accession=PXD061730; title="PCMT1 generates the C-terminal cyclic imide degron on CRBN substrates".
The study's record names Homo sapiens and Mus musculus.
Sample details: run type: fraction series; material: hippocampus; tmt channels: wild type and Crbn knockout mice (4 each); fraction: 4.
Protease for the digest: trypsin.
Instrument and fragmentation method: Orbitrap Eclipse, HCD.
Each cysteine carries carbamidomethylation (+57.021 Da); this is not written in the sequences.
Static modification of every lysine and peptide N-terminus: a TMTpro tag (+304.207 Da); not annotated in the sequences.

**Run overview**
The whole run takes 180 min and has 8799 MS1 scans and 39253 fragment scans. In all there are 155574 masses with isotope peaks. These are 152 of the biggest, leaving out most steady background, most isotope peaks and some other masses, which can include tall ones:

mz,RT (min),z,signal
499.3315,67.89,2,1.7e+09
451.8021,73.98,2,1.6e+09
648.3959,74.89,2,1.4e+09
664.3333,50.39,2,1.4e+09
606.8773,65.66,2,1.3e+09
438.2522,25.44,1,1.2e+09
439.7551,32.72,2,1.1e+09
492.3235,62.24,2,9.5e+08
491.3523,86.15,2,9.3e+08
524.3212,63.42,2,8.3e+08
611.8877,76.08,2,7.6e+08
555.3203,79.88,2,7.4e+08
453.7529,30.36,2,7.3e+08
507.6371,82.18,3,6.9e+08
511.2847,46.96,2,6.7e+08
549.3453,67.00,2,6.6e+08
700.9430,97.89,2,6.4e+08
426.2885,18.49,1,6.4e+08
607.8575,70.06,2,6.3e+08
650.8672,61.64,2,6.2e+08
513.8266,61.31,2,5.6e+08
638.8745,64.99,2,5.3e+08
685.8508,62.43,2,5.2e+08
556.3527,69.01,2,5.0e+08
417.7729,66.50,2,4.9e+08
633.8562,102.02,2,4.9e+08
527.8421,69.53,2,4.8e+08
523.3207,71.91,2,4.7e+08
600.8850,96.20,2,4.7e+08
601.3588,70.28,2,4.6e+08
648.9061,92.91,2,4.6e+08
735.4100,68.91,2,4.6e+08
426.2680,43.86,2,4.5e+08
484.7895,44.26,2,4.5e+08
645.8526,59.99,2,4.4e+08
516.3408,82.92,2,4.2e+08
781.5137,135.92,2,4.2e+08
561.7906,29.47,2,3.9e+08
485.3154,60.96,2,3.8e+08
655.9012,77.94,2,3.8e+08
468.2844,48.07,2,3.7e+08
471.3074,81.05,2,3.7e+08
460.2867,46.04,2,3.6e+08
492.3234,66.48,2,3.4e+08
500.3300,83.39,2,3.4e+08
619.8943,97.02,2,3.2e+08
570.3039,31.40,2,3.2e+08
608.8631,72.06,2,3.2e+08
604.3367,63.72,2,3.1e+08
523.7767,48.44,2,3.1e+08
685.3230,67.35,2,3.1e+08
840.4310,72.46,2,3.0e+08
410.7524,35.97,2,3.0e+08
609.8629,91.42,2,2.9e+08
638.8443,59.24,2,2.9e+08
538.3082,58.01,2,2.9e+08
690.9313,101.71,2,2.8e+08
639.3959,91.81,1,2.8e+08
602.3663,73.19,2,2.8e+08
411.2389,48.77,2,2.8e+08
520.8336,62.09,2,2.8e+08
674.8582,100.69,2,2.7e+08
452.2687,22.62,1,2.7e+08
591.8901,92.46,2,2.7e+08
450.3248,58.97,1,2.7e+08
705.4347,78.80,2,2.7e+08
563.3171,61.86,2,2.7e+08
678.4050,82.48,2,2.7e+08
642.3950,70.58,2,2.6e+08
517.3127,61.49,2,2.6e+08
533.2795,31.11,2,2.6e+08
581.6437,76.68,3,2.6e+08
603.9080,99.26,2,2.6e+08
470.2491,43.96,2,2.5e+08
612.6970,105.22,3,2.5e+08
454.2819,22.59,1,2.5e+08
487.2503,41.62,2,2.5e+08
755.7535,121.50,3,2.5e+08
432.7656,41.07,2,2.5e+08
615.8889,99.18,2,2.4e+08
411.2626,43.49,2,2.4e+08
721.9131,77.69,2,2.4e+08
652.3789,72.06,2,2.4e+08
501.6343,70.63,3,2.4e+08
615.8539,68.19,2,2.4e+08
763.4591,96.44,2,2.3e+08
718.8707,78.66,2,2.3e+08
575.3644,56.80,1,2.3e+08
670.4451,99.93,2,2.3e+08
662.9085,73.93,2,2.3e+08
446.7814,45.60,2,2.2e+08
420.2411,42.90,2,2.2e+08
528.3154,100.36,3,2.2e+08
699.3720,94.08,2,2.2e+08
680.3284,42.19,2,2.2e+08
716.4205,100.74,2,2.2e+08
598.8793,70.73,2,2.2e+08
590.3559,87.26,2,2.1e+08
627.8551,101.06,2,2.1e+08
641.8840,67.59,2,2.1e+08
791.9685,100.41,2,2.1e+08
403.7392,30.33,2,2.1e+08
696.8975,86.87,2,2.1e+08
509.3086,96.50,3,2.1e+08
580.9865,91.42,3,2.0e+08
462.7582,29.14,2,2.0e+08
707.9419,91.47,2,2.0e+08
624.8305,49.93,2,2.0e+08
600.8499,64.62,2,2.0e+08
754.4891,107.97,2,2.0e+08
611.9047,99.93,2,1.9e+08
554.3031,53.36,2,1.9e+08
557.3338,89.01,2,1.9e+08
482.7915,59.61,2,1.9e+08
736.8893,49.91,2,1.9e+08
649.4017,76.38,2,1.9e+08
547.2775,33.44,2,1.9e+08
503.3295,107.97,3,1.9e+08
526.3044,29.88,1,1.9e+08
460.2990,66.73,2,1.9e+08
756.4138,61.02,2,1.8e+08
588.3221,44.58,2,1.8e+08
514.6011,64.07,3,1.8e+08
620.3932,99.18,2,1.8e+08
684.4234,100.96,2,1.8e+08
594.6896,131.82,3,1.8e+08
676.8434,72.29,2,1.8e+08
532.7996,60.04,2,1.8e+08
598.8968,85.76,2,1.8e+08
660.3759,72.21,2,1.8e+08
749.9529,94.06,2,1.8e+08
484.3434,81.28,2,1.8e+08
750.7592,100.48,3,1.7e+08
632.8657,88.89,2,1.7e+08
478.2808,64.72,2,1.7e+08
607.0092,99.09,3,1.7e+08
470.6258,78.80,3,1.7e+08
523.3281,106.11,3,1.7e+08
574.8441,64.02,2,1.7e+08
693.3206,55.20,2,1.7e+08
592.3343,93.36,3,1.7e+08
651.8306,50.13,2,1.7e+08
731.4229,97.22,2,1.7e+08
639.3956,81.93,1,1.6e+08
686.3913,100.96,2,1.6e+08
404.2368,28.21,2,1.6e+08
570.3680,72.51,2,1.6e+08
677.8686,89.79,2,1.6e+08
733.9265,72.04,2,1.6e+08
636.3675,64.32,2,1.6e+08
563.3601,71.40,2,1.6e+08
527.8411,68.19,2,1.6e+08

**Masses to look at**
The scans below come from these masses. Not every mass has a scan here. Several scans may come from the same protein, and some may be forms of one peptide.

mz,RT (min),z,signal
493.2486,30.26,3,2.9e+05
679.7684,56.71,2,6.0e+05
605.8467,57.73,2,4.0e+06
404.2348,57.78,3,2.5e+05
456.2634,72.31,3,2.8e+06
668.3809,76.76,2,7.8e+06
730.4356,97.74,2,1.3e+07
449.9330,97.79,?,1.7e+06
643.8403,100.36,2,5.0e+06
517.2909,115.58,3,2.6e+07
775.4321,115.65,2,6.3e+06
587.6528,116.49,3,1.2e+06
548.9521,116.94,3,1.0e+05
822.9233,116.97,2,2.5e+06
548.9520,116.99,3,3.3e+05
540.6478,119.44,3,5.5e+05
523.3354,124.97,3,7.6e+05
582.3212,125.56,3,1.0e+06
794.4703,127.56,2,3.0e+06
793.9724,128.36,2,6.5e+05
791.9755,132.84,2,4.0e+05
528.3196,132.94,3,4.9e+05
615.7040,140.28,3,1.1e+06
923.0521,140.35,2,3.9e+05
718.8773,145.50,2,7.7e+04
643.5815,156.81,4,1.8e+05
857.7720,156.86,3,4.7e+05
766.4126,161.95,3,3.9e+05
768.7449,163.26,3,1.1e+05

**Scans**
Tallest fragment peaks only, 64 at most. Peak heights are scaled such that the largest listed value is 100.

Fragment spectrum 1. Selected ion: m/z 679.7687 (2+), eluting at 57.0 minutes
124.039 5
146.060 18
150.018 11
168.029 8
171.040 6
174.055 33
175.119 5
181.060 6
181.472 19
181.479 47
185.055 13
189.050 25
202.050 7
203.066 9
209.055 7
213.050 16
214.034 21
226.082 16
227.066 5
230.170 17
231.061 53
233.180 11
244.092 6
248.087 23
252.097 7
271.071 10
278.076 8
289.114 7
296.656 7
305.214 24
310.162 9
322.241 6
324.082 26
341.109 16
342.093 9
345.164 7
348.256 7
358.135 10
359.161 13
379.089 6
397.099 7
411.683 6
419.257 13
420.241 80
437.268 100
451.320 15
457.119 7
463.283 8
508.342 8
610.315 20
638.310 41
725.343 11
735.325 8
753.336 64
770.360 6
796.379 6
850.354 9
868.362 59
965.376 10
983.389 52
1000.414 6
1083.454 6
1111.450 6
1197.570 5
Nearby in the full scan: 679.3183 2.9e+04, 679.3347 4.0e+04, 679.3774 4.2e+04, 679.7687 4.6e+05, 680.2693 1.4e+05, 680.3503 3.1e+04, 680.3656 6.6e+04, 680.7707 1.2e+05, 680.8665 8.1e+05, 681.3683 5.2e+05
Matched peaks: 248.09: y2, 420.24: b1, 638.31: b2, 753.34: b3, 868.36: b4, 983.39: b5, 1111.45: b6, 231.06: y2-NH3, 358.14: y3-H2O, 735.33: b3-H2O, 850.35: b4-H2O, 965.38: b5-H2O, 610.32: a2, 725.34: a3, 1083.45: a6, 244.09: int(DQ), 305.21: tag ion
Sequence: DW[Dioxidation]DDDQND 0.90
From: T-complex protein 1 subunit theta (Cct8, P42932)

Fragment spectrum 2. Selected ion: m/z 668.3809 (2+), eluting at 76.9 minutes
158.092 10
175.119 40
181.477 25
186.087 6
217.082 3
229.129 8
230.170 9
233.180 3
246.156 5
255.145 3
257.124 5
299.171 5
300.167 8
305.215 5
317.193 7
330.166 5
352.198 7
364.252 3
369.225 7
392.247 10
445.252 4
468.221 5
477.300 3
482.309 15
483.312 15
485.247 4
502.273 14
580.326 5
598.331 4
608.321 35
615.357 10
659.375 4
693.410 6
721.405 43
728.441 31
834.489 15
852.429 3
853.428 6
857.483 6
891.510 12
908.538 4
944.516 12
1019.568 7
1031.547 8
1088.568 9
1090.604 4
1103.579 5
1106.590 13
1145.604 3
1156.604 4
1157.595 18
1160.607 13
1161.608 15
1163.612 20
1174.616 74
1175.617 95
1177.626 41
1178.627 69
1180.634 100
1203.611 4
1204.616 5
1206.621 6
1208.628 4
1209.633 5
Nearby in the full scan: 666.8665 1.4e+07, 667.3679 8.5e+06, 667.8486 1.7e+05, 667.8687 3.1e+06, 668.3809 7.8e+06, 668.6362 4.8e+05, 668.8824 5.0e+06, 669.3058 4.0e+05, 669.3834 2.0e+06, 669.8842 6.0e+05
Matched peaks: 175.12: y1, 246.16: y2, 317.19: y3, 445.25: y4, 502.27: y5, 615.36: y6, 728.44: y7, 857.48: y8, 944.52: y9, 392.25: b1, 608.32: b3, 721.41: b4, 834.49: b5, 891.51: b6, 1019.57: b7, 1090.60: b8, 158.09: y1-NH3, 229.13: y2-NH3, 300.17: y3-NH3, 485.25: y5-NH3, 598.33: y6-NH3, 364.25: a1, 580.33: a3, 693.41: a4, 659.38: prec-H2O++, 257.12: int(GQA), 299.17: int(LGQ), 330.17: int(SEL), 305.22: tag ion
Sequence: SSELLGQAAR 0.99
From: BLOC-1-related complex subunit 7 (Borcs7, Q9CRC6)

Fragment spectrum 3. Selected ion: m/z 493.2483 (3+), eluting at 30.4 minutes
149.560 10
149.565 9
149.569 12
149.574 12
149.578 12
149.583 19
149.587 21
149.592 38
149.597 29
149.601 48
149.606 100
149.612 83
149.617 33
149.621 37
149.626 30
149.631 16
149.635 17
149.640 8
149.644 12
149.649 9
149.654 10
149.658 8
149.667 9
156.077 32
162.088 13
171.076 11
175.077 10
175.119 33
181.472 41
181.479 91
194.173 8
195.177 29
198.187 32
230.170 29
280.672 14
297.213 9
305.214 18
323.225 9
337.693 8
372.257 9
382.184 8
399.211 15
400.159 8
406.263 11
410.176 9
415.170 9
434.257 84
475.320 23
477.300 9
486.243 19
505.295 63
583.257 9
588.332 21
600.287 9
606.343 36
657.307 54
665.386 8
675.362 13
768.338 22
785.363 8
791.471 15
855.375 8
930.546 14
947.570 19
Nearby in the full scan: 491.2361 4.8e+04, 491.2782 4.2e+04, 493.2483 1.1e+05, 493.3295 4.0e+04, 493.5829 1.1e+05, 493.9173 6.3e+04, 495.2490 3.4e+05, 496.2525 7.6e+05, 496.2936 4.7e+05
Matched peaks: 175.12: y1, 399.21: y3, 486.24: y4, 600.29: y5, 657.31: y6, 785.36: y7, 434.26: b1, 505.30: b2, 606.34: b3, 382.18: y3-NH3, 583.26: y5-NH3, 768.34: y7-NH3, 855.38: y8-NH3, 588.33: b3-H2O, 675.36: b4-H2O, 406.26: a1, 477.30: a2, 305.21: tag ion
Sequence: EATSQGNSSHR 0.99
From: Microtubule-associated tumor suppressor candidate 2 homolog (Mtus2, Q3UHD3)

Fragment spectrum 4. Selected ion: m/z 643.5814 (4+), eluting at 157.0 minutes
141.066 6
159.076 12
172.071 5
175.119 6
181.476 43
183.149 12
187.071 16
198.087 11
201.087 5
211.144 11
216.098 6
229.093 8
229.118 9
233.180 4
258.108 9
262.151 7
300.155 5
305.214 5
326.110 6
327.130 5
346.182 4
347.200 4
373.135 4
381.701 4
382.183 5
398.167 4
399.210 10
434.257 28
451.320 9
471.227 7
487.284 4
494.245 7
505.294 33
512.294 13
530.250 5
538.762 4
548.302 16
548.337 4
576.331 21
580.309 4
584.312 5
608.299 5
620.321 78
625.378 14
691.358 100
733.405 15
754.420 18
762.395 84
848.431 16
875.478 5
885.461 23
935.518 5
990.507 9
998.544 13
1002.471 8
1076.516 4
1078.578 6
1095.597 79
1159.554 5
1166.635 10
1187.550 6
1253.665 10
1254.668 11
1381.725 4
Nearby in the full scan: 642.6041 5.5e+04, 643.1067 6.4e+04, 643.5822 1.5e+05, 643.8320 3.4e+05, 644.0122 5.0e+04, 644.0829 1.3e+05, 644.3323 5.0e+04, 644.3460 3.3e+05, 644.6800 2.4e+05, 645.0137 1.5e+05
Matched peaks: 175.12: y1, 262.15: y2, 399.21: y3, 512.29: y4, 625.38: y5, 754.42: y6, 885.46: y7, 998.54: y8, 1095.60: y9, 548.30: y9++, 1166.64: y10, 1253.67: y11, 1381.73: y13, 434.26: b1, 505.29: b2, 576.33: b3, 691.36: b4, 762.40: b5, 875.48: b6, 990.51: b7, 382.18: y3-NH3, 1078.58: y9-NH3, 487.28: b2-H2O, 548.34: a3, 141.07: int(AS-H2O), 159.08: int(AS), 183.15: int(PL-CO), 187.07: int(AD), 198.09: int(GAS-H2O), 201.09: int(AE), 211.14: int(PL), 216.10: int(GAS), 229.12: int(ID), 258.11: int(AAD), 300.16: int(DAI), 373.14: int(DAEG), 471.23: int(PLME), 584.31: int(PLMEL), 305.21: tag ion, 1254.67: y11 isotope
Sequence: EAADAIDAEGASAPLMELLHSR 0.99
From: Junction plakoglobin (Jup, Q02257)

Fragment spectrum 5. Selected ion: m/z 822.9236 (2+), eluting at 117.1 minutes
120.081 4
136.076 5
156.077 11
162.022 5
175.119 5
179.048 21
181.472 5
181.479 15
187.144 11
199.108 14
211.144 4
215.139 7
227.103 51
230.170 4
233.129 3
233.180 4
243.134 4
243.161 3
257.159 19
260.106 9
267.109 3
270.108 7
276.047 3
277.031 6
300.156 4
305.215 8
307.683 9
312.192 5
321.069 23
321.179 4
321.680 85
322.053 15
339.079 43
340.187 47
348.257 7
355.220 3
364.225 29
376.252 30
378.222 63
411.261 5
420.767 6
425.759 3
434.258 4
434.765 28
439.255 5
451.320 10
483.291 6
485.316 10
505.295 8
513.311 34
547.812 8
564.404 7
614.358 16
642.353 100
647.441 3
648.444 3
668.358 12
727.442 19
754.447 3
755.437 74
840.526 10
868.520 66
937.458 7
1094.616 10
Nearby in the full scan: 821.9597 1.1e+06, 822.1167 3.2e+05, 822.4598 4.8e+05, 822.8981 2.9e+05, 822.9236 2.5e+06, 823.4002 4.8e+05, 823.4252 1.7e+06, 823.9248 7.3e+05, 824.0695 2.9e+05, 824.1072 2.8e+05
Matched peaks: 179.05: y1, 339.08: y2, 376.25: b1, 513.31: b2, 642.35: b3, 755.44: b4, 868.52: b5, 434.77: b5++, 483.29: b6++, 1094.62: b7, 547.81: b7++, 321.07: y2-H2O, 425.76: b5-H2O++, 348.26: a1, 485.32: a2, 614.36: a3, 727.44: a4, 840.53: a5, 199.11: int(PE-CO), 211.14: int(LP), 215.14: int(EI-CO), 227.10: int(PE), 243.13: int(EI), 260.11: int(VC), 267.11: int(HE), 340.19: int(LPE), 439.26: int(PELV), 305.22: tag ion
Sequence: AHEILPELVCC 0.99
From: T-complex protein 1 subunit theta (Cct8, P42932)

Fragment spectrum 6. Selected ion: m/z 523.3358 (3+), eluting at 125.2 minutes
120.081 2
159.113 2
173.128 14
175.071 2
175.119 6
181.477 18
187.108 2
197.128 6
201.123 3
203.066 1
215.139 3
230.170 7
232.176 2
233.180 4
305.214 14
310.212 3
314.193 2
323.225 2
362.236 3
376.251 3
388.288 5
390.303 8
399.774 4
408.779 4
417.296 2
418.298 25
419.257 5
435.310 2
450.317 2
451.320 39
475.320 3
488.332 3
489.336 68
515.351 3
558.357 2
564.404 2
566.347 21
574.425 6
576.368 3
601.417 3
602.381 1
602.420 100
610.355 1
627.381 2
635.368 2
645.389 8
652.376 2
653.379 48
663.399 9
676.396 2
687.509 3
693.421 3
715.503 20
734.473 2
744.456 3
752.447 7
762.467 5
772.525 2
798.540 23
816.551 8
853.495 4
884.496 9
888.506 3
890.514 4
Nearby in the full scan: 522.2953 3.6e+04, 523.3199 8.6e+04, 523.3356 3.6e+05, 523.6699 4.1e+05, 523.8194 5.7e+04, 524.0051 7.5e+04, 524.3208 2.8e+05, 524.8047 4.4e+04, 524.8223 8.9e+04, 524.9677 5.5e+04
Matched peaks: 451.32: y1, 566.35: y2, 653.38: y3, 752.45: y4, 853.50: y5, 418.30: b1, 489.34: b2, 602.42: b3, 715.50: b4, 816.55: b5, 635.37: y3-H2O, 798.54: b5-H2O, 390.30: a1, 574.43: a3, 687.51: a4, 159.11: int(VS-CO), 173.13: int(TV-CO), 175.07: int(SD-CO), 187.11: int(VS), 197.13: int(IT-H2O), 201.12: int(TV), 203.07: int(SD), 215.14: int(IT), 305.21: tag ion
Sequence: IALITVSDK 0.99
From: Protocadherin-9 (PCDH9, Q9HC56, Homo sapiens)

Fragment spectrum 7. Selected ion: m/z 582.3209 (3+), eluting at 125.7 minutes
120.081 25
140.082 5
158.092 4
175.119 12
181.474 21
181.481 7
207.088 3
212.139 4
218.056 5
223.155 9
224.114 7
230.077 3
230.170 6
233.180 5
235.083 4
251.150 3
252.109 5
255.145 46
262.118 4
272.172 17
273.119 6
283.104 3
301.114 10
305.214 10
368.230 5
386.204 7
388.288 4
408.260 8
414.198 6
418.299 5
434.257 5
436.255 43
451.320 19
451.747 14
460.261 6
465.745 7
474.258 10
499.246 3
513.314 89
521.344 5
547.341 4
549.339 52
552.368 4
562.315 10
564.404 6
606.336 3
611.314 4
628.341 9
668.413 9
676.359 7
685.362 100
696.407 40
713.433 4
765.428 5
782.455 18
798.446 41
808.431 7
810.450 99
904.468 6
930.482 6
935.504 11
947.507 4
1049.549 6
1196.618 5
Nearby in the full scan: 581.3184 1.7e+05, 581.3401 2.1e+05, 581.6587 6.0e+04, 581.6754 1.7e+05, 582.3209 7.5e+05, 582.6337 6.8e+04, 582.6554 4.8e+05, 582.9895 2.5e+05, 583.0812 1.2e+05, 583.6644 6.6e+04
Matched peaks: 175.12: y1, 272.17: y2, 513.31: y5, 628.34: y6, 685.36: y7, 798.45: y8, 935.50: y9, 1049.55: y10, 1196.62: y11, 436.26: b1, 549.34: b2, 696.41: b3, 810.45: b4, 947.51: b5, 474.26: b5++, 158.09: y1-NH3, 255.15: y2-NH3, 368.23: y3-NH3, 611.31: y6-NH3, 930.48: b5-NH3, 465.75: b5-NH3++, 408.26: a1, 521.34: a2, 668.41: a3, 782.46: a4, 223.16: int(HI-CO), 224.11: int(NH-CO), 230.08: int(GDG), 251.15: int(HI), 252.11: int(NH), 262.12: int(FN), 301.11: int(GDGA), 120.08: immonium F, 305.21: tag ion
Sequence: MLFNHIGDGALPR 0.99
From: Dedicator of cytokinesis protein 4 (Dock4, P59764)

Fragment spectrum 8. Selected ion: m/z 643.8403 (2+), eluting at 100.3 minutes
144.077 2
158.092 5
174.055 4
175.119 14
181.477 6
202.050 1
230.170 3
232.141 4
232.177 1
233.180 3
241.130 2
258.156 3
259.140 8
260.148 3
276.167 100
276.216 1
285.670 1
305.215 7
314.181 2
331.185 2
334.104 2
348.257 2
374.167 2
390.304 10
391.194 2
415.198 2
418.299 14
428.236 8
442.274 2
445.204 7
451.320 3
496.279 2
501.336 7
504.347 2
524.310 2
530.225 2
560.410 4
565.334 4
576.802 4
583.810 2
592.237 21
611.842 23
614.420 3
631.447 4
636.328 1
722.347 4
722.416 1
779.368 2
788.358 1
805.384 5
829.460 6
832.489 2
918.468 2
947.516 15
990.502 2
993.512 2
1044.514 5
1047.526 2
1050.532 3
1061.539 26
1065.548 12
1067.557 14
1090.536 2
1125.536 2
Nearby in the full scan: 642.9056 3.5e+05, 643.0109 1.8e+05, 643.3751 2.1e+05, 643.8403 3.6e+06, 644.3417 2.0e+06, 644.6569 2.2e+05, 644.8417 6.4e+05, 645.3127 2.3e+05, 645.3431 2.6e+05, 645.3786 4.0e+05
Matched peaks: 175.12: y1, 276.17: y2, 391.19: y3, 722.35: y5, 418.30: b1, 565.33: b2, 158.09: y1-NH3, 258.16: y2-H2O, 259.14: y2-NH3, 374.17: y3-NH3, 592.24: y4-NH3, 805.38: y6-CH4SO, 501.34: b2-CH4SO, 614.42: b3-CH4SO, 832.49: b4-CH4SO, 947.52: b5-CH4SO, 993.51: b5-H2O, 390.30: a1, 611.84: prec-CH4SO++, 334.10: int(W[Dioxidation]D), 305.22: tag ion
Sequence: LM[Oxidation]IW[Dioxidation]DTR 0.85; or something else 0.15
From: Histone-binding protein RBBP4 (Rbbp4, Q60972) (or a close relative)

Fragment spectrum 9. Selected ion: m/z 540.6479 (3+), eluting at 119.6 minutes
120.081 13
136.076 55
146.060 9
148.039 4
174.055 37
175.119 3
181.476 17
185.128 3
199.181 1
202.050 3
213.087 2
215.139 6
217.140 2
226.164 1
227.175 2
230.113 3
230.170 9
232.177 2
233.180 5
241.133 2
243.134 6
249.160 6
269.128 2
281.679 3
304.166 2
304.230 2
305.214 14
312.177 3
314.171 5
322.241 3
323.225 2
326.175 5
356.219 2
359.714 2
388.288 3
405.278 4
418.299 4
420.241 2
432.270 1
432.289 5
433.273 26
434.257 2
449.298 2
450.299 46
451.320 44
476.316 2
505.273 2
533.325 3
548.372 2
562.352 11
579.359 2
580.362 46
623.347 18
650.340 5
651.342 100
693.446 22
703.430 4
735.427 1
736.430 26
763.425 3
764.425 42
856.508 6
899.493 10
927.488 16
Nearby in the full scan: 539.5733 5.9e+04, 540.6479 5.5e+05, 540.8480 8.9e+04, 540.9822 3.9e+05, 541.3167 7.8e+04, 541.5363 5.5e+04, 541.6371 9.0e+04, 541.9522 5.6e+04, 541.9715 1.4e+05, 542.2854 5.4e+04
Matched peaks: 451.32: y1, 226.16: y1++, 580.36: y2, 693.45: y3, 856.51: y4, 433.27: b1, 651.34: b2, 764.43: b3, 927.49: b4, 562.35: y2-H2O, 281.68: y2-H2O++, 420.24: y4-NH3++, 405.28: a1, 623.35: a2, 736.43: a3, 899.49: a4, 215.14: int(LE-CO), 243.13: int(LE), 136.08: immonium Y, 305.21: tag ion
Sequence: QW[Dioxidation]LYLEK 0.90
From: Heat shock 70 kDa protein 12A (Hspa12a, Q8K0U4)

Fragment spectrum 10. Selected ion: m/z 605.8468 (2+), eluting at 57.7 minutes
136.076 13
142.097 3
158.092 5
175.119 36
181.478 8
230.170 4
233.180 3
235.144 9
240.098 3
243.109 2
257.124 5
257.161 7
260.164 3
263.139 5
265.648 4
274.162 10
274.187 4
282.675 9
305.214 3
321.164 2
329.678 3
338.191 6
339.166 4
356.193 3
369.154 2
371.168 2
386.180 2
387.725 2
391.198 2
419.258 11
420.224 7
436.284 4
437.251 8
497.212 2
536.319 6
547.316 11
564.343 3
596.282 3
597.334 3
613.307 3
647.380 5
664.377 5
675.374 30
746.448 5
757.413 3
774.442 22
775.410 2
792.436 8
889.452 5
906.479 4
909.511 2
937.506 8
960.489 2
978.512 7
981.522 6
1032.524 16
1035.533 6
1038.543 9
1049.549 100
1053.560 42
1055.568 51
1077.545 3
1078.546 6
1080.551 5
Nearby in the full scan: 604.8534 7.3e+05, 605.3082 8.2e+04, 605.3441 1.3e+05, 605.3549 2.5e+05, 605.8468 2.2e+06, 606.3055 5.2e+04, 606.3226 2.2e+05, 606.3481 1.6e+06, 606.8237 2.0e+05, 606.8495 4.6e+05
Matched peaks: 175.12: y1, 274.19: y2, 437.25: y3, 536.32: y4, 664.38: y5, 792.44: y6, 419.26: b1, 547.32: b2, 675.37: b3, 774.44: b4, 937.51: b5, 158.09: y1-NH3, 257.16: y2-NH3, 420.22: y3-NH3, 775.41: y6-NH3, 757.41: b4-NH3, 647.38: a3, 746.45: a4, 909.51: a5, 597.33: prec-NH3++, 356.19: int(QQV), 391.20: int(QVY), 136.08: immonium Y, 305.21: tag ion
Sequence: NQQVYVR 0.99
From: WASP family, member 3 (Wasf3, A0A571BF78)

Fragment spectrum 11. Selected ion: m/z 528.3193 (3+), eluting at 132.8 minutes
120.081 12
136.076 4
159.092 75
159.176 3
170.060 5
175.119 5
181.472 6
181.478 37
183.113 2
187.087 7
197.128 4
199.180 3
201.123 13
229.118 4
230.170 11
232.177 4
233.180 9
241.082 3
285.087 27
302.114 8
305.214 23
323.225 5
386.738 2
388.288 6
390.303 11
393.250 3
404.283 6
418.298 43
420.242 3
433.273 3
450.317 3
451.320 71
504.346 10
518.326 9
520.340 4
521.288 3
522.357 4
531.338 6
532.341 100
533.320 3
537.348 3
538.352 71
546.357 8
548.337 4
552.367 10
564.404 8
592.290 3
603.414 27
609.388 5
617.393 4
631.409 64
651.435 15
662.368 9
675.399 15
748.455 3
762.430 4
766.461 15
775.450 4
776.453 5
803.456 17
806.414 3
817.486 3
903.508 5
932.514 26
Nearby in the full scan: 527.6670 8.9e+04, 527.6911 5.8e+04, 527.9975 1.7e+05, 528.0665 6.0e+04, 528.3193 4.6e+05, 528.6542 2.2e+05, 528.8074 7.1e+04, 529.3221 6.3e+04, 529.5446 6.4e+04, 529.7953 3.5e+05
Matched peaks: 451.32: y1, 538.35: y2, 651.44: y3, 766.46: y4, 418.30: b1, 532.34: b2, 631.41: b3, 817.49: b4, 932.51: b5, 520.34: y2-H2O, 748.46: y4-H2O, 390.30: a1, 504.35: a2, 603.41: a3, 183.11: int(LS-H2O), 201.12: int(LS), 229.12: int(DL), 302.11: int(WD), 159.09: immonium W, 305.21: tag ion
Sequence: LNVWDLSK 0.99
From: Histone-binding protein RBBP4 (Rbbp4, Q60972) (or a close relative)

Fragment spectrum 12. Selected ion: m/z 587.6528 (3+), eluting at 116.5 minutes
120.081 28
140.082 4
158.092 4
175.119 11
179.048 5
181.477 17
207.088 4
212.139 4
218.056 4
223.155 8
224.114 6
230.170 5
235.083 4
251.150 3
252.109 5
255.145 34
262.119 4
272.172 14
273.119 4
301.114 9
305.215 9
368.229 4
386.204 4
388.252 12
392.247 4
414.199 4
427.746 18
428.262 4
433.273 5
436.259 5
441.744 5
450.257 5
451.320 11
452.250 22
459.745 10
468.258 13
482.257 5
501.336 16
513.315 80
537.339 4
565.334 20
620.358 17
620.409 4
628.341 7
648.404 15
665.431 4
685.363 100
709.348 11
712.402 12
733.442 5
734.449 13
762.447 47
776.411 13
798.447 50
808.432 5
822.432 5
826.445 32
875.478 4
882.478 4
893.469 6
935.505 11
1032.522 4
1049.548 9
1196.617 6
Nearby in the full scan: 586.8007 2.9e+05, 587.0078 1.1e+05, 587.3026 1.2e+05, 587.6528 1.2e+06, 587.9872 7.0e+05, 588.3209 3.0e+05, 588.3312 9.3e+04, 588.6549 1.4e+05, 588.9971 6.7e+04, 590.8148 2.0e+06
Against scan 7, this peptide measures about 16.00 Da heavier. Shared peaks include that scan's y2, y5, y6, y7, y8, y9, y10 and y11. Moved by the same mass, divided by the ion's charge: that scan's b1 to 452.25, b2 to 565.33, b3 to 712.40, b4 to 826.45, b5++ to 482.26.
Matched peaks: 175.12: y1, 272.17: y2, 513.32: y5, 628.34: y6, 685.36: y7, 798.45: y8, 935.51: y9, 468.26: y9++, 1049.55: y10, 1196.62: y11, 452.25: b1, 565.33: b2, 712.40: b3, 826.45: b4, 482.26: b5++, 158.09: y1-NH3, 255.15: y2-NH3, 368.23: y3-NH3, 459.75: y9-NH3++, 1032.52: y10-NH3, 501.34: b2-CH4SO, 648.40: b3-CH4SO, 762.45: b4-CH4SO, 808.43: b4-H2O, 537.34: a2, 223.16: int(HI-CO), 224.11: int(NH-CO), 251.15: int(HI), 252.11: int(NH), 262.12: int(FN), 301.11: int(GDGA), 120.08: immonium F, 305.22: tag ion
Sequence: M[Oxidation]LFNHIGDGALPR 0.99
From: Dedicator of cytokinesis protein 4 (Dock4, P59764)

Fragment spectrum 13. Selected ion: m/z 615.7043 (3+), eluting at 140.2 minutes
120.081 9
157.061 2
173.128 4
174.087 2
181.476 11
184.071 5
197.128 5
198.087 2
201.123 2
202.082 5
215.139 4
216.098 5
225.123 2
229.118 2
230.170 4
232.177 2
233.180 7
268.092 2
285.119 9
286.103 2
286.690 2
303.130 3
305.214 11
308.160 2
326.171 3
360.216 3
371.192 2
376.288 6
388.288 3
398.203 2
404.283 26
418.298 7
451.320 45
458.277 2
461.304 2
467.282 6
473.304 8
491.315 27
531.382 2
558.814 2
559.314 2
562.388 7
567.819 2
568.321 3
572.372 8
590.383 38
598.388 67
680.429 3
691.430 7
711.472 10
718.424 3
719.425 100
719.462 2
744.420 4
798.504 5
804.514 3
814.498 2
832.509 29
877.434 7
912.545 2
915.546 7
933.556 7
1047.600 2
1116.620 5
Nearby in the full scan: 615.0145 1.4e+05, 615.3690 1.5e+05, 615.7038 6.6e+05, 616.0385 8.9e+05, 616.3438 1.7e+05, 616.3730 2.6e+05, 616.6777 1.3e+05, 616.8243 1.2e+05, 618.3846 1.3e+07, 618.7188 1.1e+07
Matched peaks: 451.32: y1, 598.39: y2, 711.47: y3, 798.50: y4, 912.55: y5, 404.28: b1, 491.32: b2, 590.38: b3, 719.43: b4, 832.51: b5, 933.56: b6, 1047.60: b7, 473.30: b2-H2O, 572.37: b3-H2O, 814.50: b5-H2O, 915.55: b6-H2O, 1116.62: b8-H2O, 376.29: a1, 562.39: a3, 691.43: a4, 804.51: a5, 173.13: int(SL-CO), 174.09: int(NS-CO), 184.07: int(NS-H2O), 197.13: int(LT-H2O), 198.09: int(TN-H2O), 201.12: int(SL), 202.08: int(NS), 215.14: int(LT), 216.10: int(TN), 229.12: int(VE), 285.12: int(TNS-H2O), 303.13: int(TNS), 120.08: immonium F, 305.21: tag ion
Sequence: VSVELTNSLFK 0.99
From: Junction plakoglobin (Jup, Q02257)

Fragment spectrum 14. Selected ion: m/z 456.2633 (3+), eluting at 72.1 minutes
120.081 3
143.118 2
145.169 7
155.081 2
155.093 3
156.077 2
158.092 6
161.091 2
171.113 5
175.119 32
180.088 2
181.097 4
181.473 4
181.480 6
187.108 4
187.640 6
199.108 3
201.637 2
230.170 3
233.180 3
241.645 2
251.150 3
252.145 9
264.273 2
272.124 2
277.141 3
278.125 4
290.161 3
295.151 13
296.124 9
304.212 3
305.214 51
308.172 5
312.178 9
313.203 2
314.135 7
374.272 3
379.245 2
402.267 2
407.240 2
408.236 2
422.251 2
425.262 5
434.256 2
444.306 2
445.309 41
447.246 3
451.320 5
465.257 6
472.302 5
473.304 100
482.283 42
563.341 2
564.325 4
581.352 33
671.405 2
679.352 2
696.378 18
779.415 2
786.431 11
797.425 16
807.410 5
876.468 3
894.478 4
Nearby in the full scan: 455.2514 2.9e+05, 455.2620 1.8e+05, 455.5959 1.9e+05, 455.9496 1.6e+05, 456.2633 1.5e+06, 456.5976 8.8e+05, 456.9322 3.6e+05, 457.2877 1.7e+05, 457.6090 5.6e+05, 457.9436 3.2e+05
Matched peaks: 175.12: y1, 312.18: y2, 425.26: y3, 482.28: y4, 241.65: y4++, 581.35: y5, 696.38: y6, 797.43: y7, 894.48: y8, 402.27: b1, 473.30: b2, 671.41: b4, 786.43: b5, 158.09: y1-NH3, 295.15: y2-NH3, 408.24: y3-NH3, 465.26: y4-NH3, 564.33: y5-NH3, 679.35: y6-NH3, 779.42: y7-H2O, 876.47: y8-H2O, 374.27: a1, 445.31: a2, 143.12: int(GL-CO), 171.11: int(GL), 181.10: int(PT-H2O), 199.11: int(PT), 251.15: int(LH), 272.12: int(DVG), 296.12: int(PTD-H2O), 308.17: int(GLH), 314.14: int(PTD), 407.24: int(VGLH), 305.21: tag ion
Sequence: PAPTDVGLHR 0.99
From: Protocadherin-9 (PCDH9, Q9HC56, Homo sapiens)

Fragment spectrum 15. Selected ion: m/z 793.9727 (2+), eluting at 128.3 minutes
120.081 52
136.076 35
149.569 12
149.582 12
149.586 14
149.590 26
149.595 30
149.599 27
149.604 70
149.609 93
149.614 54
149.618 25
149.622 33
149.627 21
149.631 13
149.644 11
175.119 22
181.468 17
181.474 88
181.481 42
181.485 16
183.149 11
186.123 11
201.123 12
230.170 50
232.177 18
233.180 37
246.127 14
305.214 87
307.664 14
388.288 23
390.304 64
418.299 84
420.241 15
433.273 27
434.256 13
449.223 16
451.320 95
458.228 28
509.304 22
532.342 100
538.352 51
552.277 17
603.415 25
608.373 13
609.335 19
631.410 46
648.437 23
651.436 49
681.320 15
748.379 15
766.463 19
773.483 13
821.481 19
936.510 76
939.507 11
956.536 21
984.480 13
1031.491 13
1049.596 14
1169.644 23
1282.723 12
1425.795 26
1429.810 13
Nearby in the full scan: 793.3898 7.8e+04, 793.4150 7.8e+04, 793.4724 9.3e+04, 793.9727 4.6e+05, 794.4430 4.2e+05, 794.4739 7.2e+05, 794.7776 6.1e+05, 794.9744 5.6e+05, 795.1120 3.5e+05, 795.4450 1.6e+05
Compared with scan 11, this peptide measures about 3.99 Da heavier. Shared peaks include scan 11's b1, b2, b3, y1, y2, y3 and y4. Shifted by that mass: scan 11's b4 to 821.48, b5 to 936.51.
Matched peaks: 451.32: y1, 538.35: y2, 651.44: y3, 766.46: y4, 956.54: y5, 1169.64: y7, 418.30: b1, 532.34: b2, 631.41: b3, 821.48: b4, 936.51: b5, 1049.60: b6, 939.51: y5-NH3, 390.30: a1, 603.42: a3, 305.21: tag ion
Sequence: LNVW[Trp->Kynurenin]DLSK 0.90
From: Histone-binding protein RBBP4 (Rbbp4, Q60972) (or a close relative)

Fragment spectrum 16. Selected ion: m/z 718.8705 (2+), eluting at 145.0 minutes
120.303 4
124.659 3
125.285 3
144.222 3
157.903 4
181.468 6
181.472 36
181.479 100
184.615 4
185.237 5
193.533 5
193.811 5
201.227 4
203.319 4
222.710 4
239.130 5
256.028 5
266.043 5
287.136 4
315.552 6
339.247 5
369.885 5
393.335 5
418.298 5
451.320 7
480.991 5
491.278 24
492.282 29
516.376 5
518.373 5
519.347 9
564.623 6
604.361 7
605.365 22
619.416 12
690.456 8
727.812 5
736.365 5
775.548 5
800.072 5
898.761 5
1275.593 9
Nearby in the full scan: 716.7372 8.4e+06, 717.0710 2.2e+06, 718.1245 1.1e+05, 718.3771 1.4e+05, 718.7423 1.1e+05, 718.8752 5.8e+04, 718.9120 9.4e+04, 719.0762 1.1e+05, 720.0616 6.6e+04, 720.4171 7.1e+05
Matched peaks: no ion series assigned
Sequence: no peptide assigned

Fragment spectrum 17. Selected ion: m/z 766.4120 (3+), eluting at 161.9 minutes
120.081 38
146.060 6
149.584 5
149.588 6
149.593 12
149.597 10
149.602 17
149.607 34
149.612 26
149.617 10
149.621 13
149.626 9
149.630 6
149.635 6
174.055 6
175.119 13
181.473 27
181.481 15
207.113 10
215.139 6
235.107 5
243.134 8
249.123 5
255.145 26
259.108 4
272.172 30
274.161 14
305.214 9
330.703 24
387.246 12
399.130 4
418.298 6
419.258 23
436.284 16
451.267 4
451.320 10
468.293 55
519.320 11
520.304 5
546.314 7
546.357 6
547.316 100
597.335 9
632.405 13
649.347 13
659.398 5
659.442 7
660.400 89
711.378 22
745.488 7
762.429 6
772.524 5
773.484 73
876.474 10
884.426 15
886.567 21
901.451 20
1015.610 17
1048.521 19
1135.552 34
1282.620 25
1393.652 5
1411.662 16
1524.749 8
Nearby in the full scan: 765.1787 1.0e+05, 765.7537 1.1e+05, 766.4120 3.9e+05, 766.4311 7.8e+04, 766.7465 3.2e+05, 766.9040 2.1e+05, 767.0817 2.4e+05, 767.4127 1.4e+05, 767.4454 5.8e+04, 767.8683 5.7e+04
Matched peaks: 175.12: y1, 272.17: y2, 468.29: y4, 597.34: y5, 711.38: y6, 901.45: y7, 1048.52: y8, 1135.55: y9, 1282.62: y10, 1411.66: y11, 1524.75: y12, 419.26: b1, 547.32: b2, 660.40: b3, 773.48: b4, 886.57: b5, 1015.61: b6, 255.15: y2-NH3, 451.27: y4-NH3, 884.43: y7-NH3, 1393.65: y11-H2O, 519.32: a2, 632.41: a3, 745.49: a4, 207.11: int(FS-CO), 215.14: int(LE-CO), 235.11: int(FS), 243.13: int(LE), 120.08: immonium F, 305.21: tag ion
Sequence: NQLLLEFSFW[Trp->Kynurenin]NEPVPR 0.90
From: Protein NipSnap homolog 2 (Nipsnap2, O55126)

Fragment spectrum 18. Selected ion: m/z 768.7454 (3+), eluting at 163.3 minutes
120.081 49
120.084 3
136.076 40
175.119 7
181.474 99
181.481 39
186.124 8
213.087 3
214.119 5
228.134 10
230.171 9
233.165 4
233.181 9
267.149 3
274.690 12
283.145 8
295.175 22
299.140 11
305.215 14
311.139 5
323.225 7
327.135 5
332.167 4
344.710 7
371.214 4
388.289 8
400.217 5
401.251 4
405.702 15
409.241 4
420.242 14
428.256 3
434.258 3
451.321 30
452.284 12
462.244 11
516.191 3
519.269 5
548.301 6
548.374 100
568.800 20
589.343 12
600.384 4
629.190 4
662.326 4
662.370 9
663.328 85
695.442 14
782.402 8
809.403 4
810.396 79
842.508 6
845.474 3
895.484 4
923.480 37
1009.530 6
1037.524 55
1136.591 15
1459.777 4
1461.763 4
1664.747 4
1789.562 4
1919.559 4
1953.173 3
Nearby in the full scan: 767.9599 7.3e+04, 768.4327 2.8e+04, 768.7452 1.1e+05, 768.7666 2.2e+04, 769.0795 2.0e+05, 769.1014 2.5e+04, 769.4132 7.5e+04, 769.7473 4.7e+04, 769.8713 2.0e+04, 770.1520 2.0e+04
Matched peaks: 451.32: y1, 548.37: y2, 274.69: y2++, 695.44: y3, 842.51: y4, 420.24: b1, 548.30: b2, 663.33: b3, 810.40: b4, 923.48: b5, 1037.52: b6, 1136.59: b7, 782.40: a4, 895.48: a5, 1009.53: a6, 186.12: int(NV-CO), 214.12: int(NV), 228.13: int(LN), 283.15: int(YF-CO), 299.14: int(YY-CO), 311.14: int(YF), 327.14: int(YY), 120.08: immonium F, 136.08: immonium Y, 305.22: tag ion
Sequence: DQDFLNVYYFFPK 0.99
From: Guanylate cyclase soluble subunit alpha-1 (Gucy1a1, Q9ERL9)

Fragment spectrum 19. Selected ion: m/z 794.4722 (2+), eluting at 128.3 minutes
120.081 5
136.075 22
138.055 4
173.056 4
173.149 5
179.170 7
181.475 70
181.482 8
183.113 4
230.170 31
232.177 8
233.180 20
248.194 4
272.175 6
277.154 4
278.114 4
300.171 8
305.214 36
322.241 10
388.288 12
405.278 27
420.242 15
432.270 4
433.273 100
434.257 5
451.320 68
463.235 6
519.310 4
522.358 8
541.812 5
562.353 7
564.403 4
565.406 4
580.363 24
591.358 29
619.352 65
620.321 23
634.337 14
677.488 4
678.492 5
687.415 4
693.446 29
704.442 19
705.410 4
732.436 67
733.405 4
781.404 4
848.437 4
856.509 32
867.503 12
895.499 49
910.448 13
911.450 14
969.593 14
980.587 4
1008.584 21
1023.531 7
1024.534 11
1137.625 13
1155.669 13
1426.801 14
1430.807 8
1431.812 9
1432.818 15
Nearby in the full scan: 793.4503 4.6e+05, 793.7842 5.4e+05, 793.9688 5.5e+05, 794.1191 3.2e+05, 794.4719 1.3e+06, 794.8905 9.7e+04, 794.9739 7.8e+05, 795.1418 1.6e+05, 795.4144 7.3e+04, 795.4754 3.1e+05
Against scan 9, the neutral mass is about 31.99 Da lighter. Recurring here: scan 9's b1, y1, y2, y3 and y4. Moved by the same mass: scan 9's b2 to 619.35, b3 to 732.44, b4 to 895.50.
Matched peaks: 451.32: y1, 580.36: y2, 693.45: y3, 856.51: y4, 969.59: y5, 1155.67: y6, 433.27: b1, 619.35: b2, 732.44: b3, 895.50: b4, 1008.58: b5, 1137.63: b6, 562.35: y2-H2O, 420.24: y4-NH3++, 405.28: a1, 591.36: a2, 704.44: a3, 867.50: a4, 980.59: a5, 272.18: int(WL-CO), 277.15: int(LY), 300.17: int(WL), 463.24: int(WLY), 136.08: immonium Y, 305.21: tag ion
Sequence: QWLYLEK 0.99
From: Heat shock 70 kDa protein 12A (Hspa12a, Q8K0U4)

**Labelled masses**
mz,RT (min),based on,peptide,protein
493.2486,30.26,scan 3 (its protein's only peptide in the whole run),EATSQGNSSHR,Mtus2 (rests on one peptide)
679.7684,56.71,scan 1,DW[Dioxidation]DDDQND,Cct8
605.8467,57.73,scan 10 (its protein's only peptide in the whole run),NQQVYVR,Wasf3 (rests on one peptide)
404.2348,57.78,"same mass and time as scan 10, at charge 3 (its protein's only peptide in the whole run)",NQQVYVR,Wasf3 (rests on one peptide)
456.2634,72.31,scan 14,PAPTDVGLHR,PCDH9
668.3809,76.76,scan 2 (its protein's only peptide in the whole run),SSELLGQAAR,Borcs7 (rests on one peptide)
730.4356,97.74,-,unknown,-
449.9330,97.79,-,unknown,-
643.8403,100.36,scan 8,LM[Oxidation]IW[Dioxidation]DTR,Rbbp4 (or a close relative)
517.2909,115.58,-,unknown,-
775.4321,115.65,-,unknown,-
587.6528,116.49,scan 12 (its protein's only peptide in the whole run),M[Oxidation]LFNHIGDGALPR,Dock4 (rests on one peptide)
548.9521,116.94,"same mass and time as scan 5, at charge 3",AHEILPELVCC,Cct8
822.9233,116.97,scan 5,AHEILPELVCC,Cct8
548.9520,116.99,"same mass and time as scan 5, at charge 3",AHEILPELVCC,Cct8
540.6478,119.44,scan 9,QW[Dioxidation]LYLEK,Hspa12a
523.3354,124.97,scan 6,IALITVSDK,PCDH9
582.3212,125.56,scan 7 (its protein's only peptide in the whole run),MLFNHIGDGALPR,Dock4 (rests on one peptide)
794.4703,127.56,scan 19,QWLYLEK,Hspa12a
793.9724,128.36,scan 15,LNVW[Trp->Kynurenin]DLSK,Rbbp4 (or a close relative)
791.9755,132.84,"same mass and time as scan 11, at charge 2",LNVWDLSK,Rbbp4 (or a close relative)
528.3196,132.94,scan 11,LNVWDLSK,Rbbp4 (or a close relative)
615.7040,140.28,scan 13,VSVELTNSLFK,Jup
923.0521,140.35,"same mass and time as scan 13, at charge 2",VSVELTNSLFK,Jup
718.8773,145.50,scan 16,unknown,-
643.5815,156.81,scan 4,EAADAIDAEGASAPLMELLHSR,Jup
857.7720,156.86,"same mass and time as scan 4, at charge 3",EAADAIDAEGASAPLMELLHSR,Jup
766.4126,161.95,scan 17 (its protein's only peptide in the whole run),NQLLLEFSFW[Trp->Kynurenin]NEPVPR,Nipsnap2 (rests on one peptide)
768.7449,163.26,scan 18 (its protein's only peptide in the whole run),DQDFLNVYYFFPK,Gucy1a1 (rests on one peptide)

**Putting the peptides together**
- Scans 1 and 5: 2 peptides of T-complex protein 1 subunit theta (Cct8, P42932). These scans cover residues 139-149 and 541-548 of its 548 residues.
- Scans 4 and 13: 2 peptides of Junction plakoglobin (Jup, Q02257). These scans cover residues 616-637 and 664-674 of its 745 residues.
- Scans 6 and 14: 2 peptides of Protocadherin-9 (PCDH9, Q9HC56, Homo sapiens). These scans cover residues 383-391 and 741-750 of its 1237 residues.
- Scans 8, 11 and 15: 2 peptides of Histone-binding protein RBBP4 (Rbbp4, Q60972). These scans cover residues 252-258 and 342-349 of its 425 residues. Each could also come from a close relative.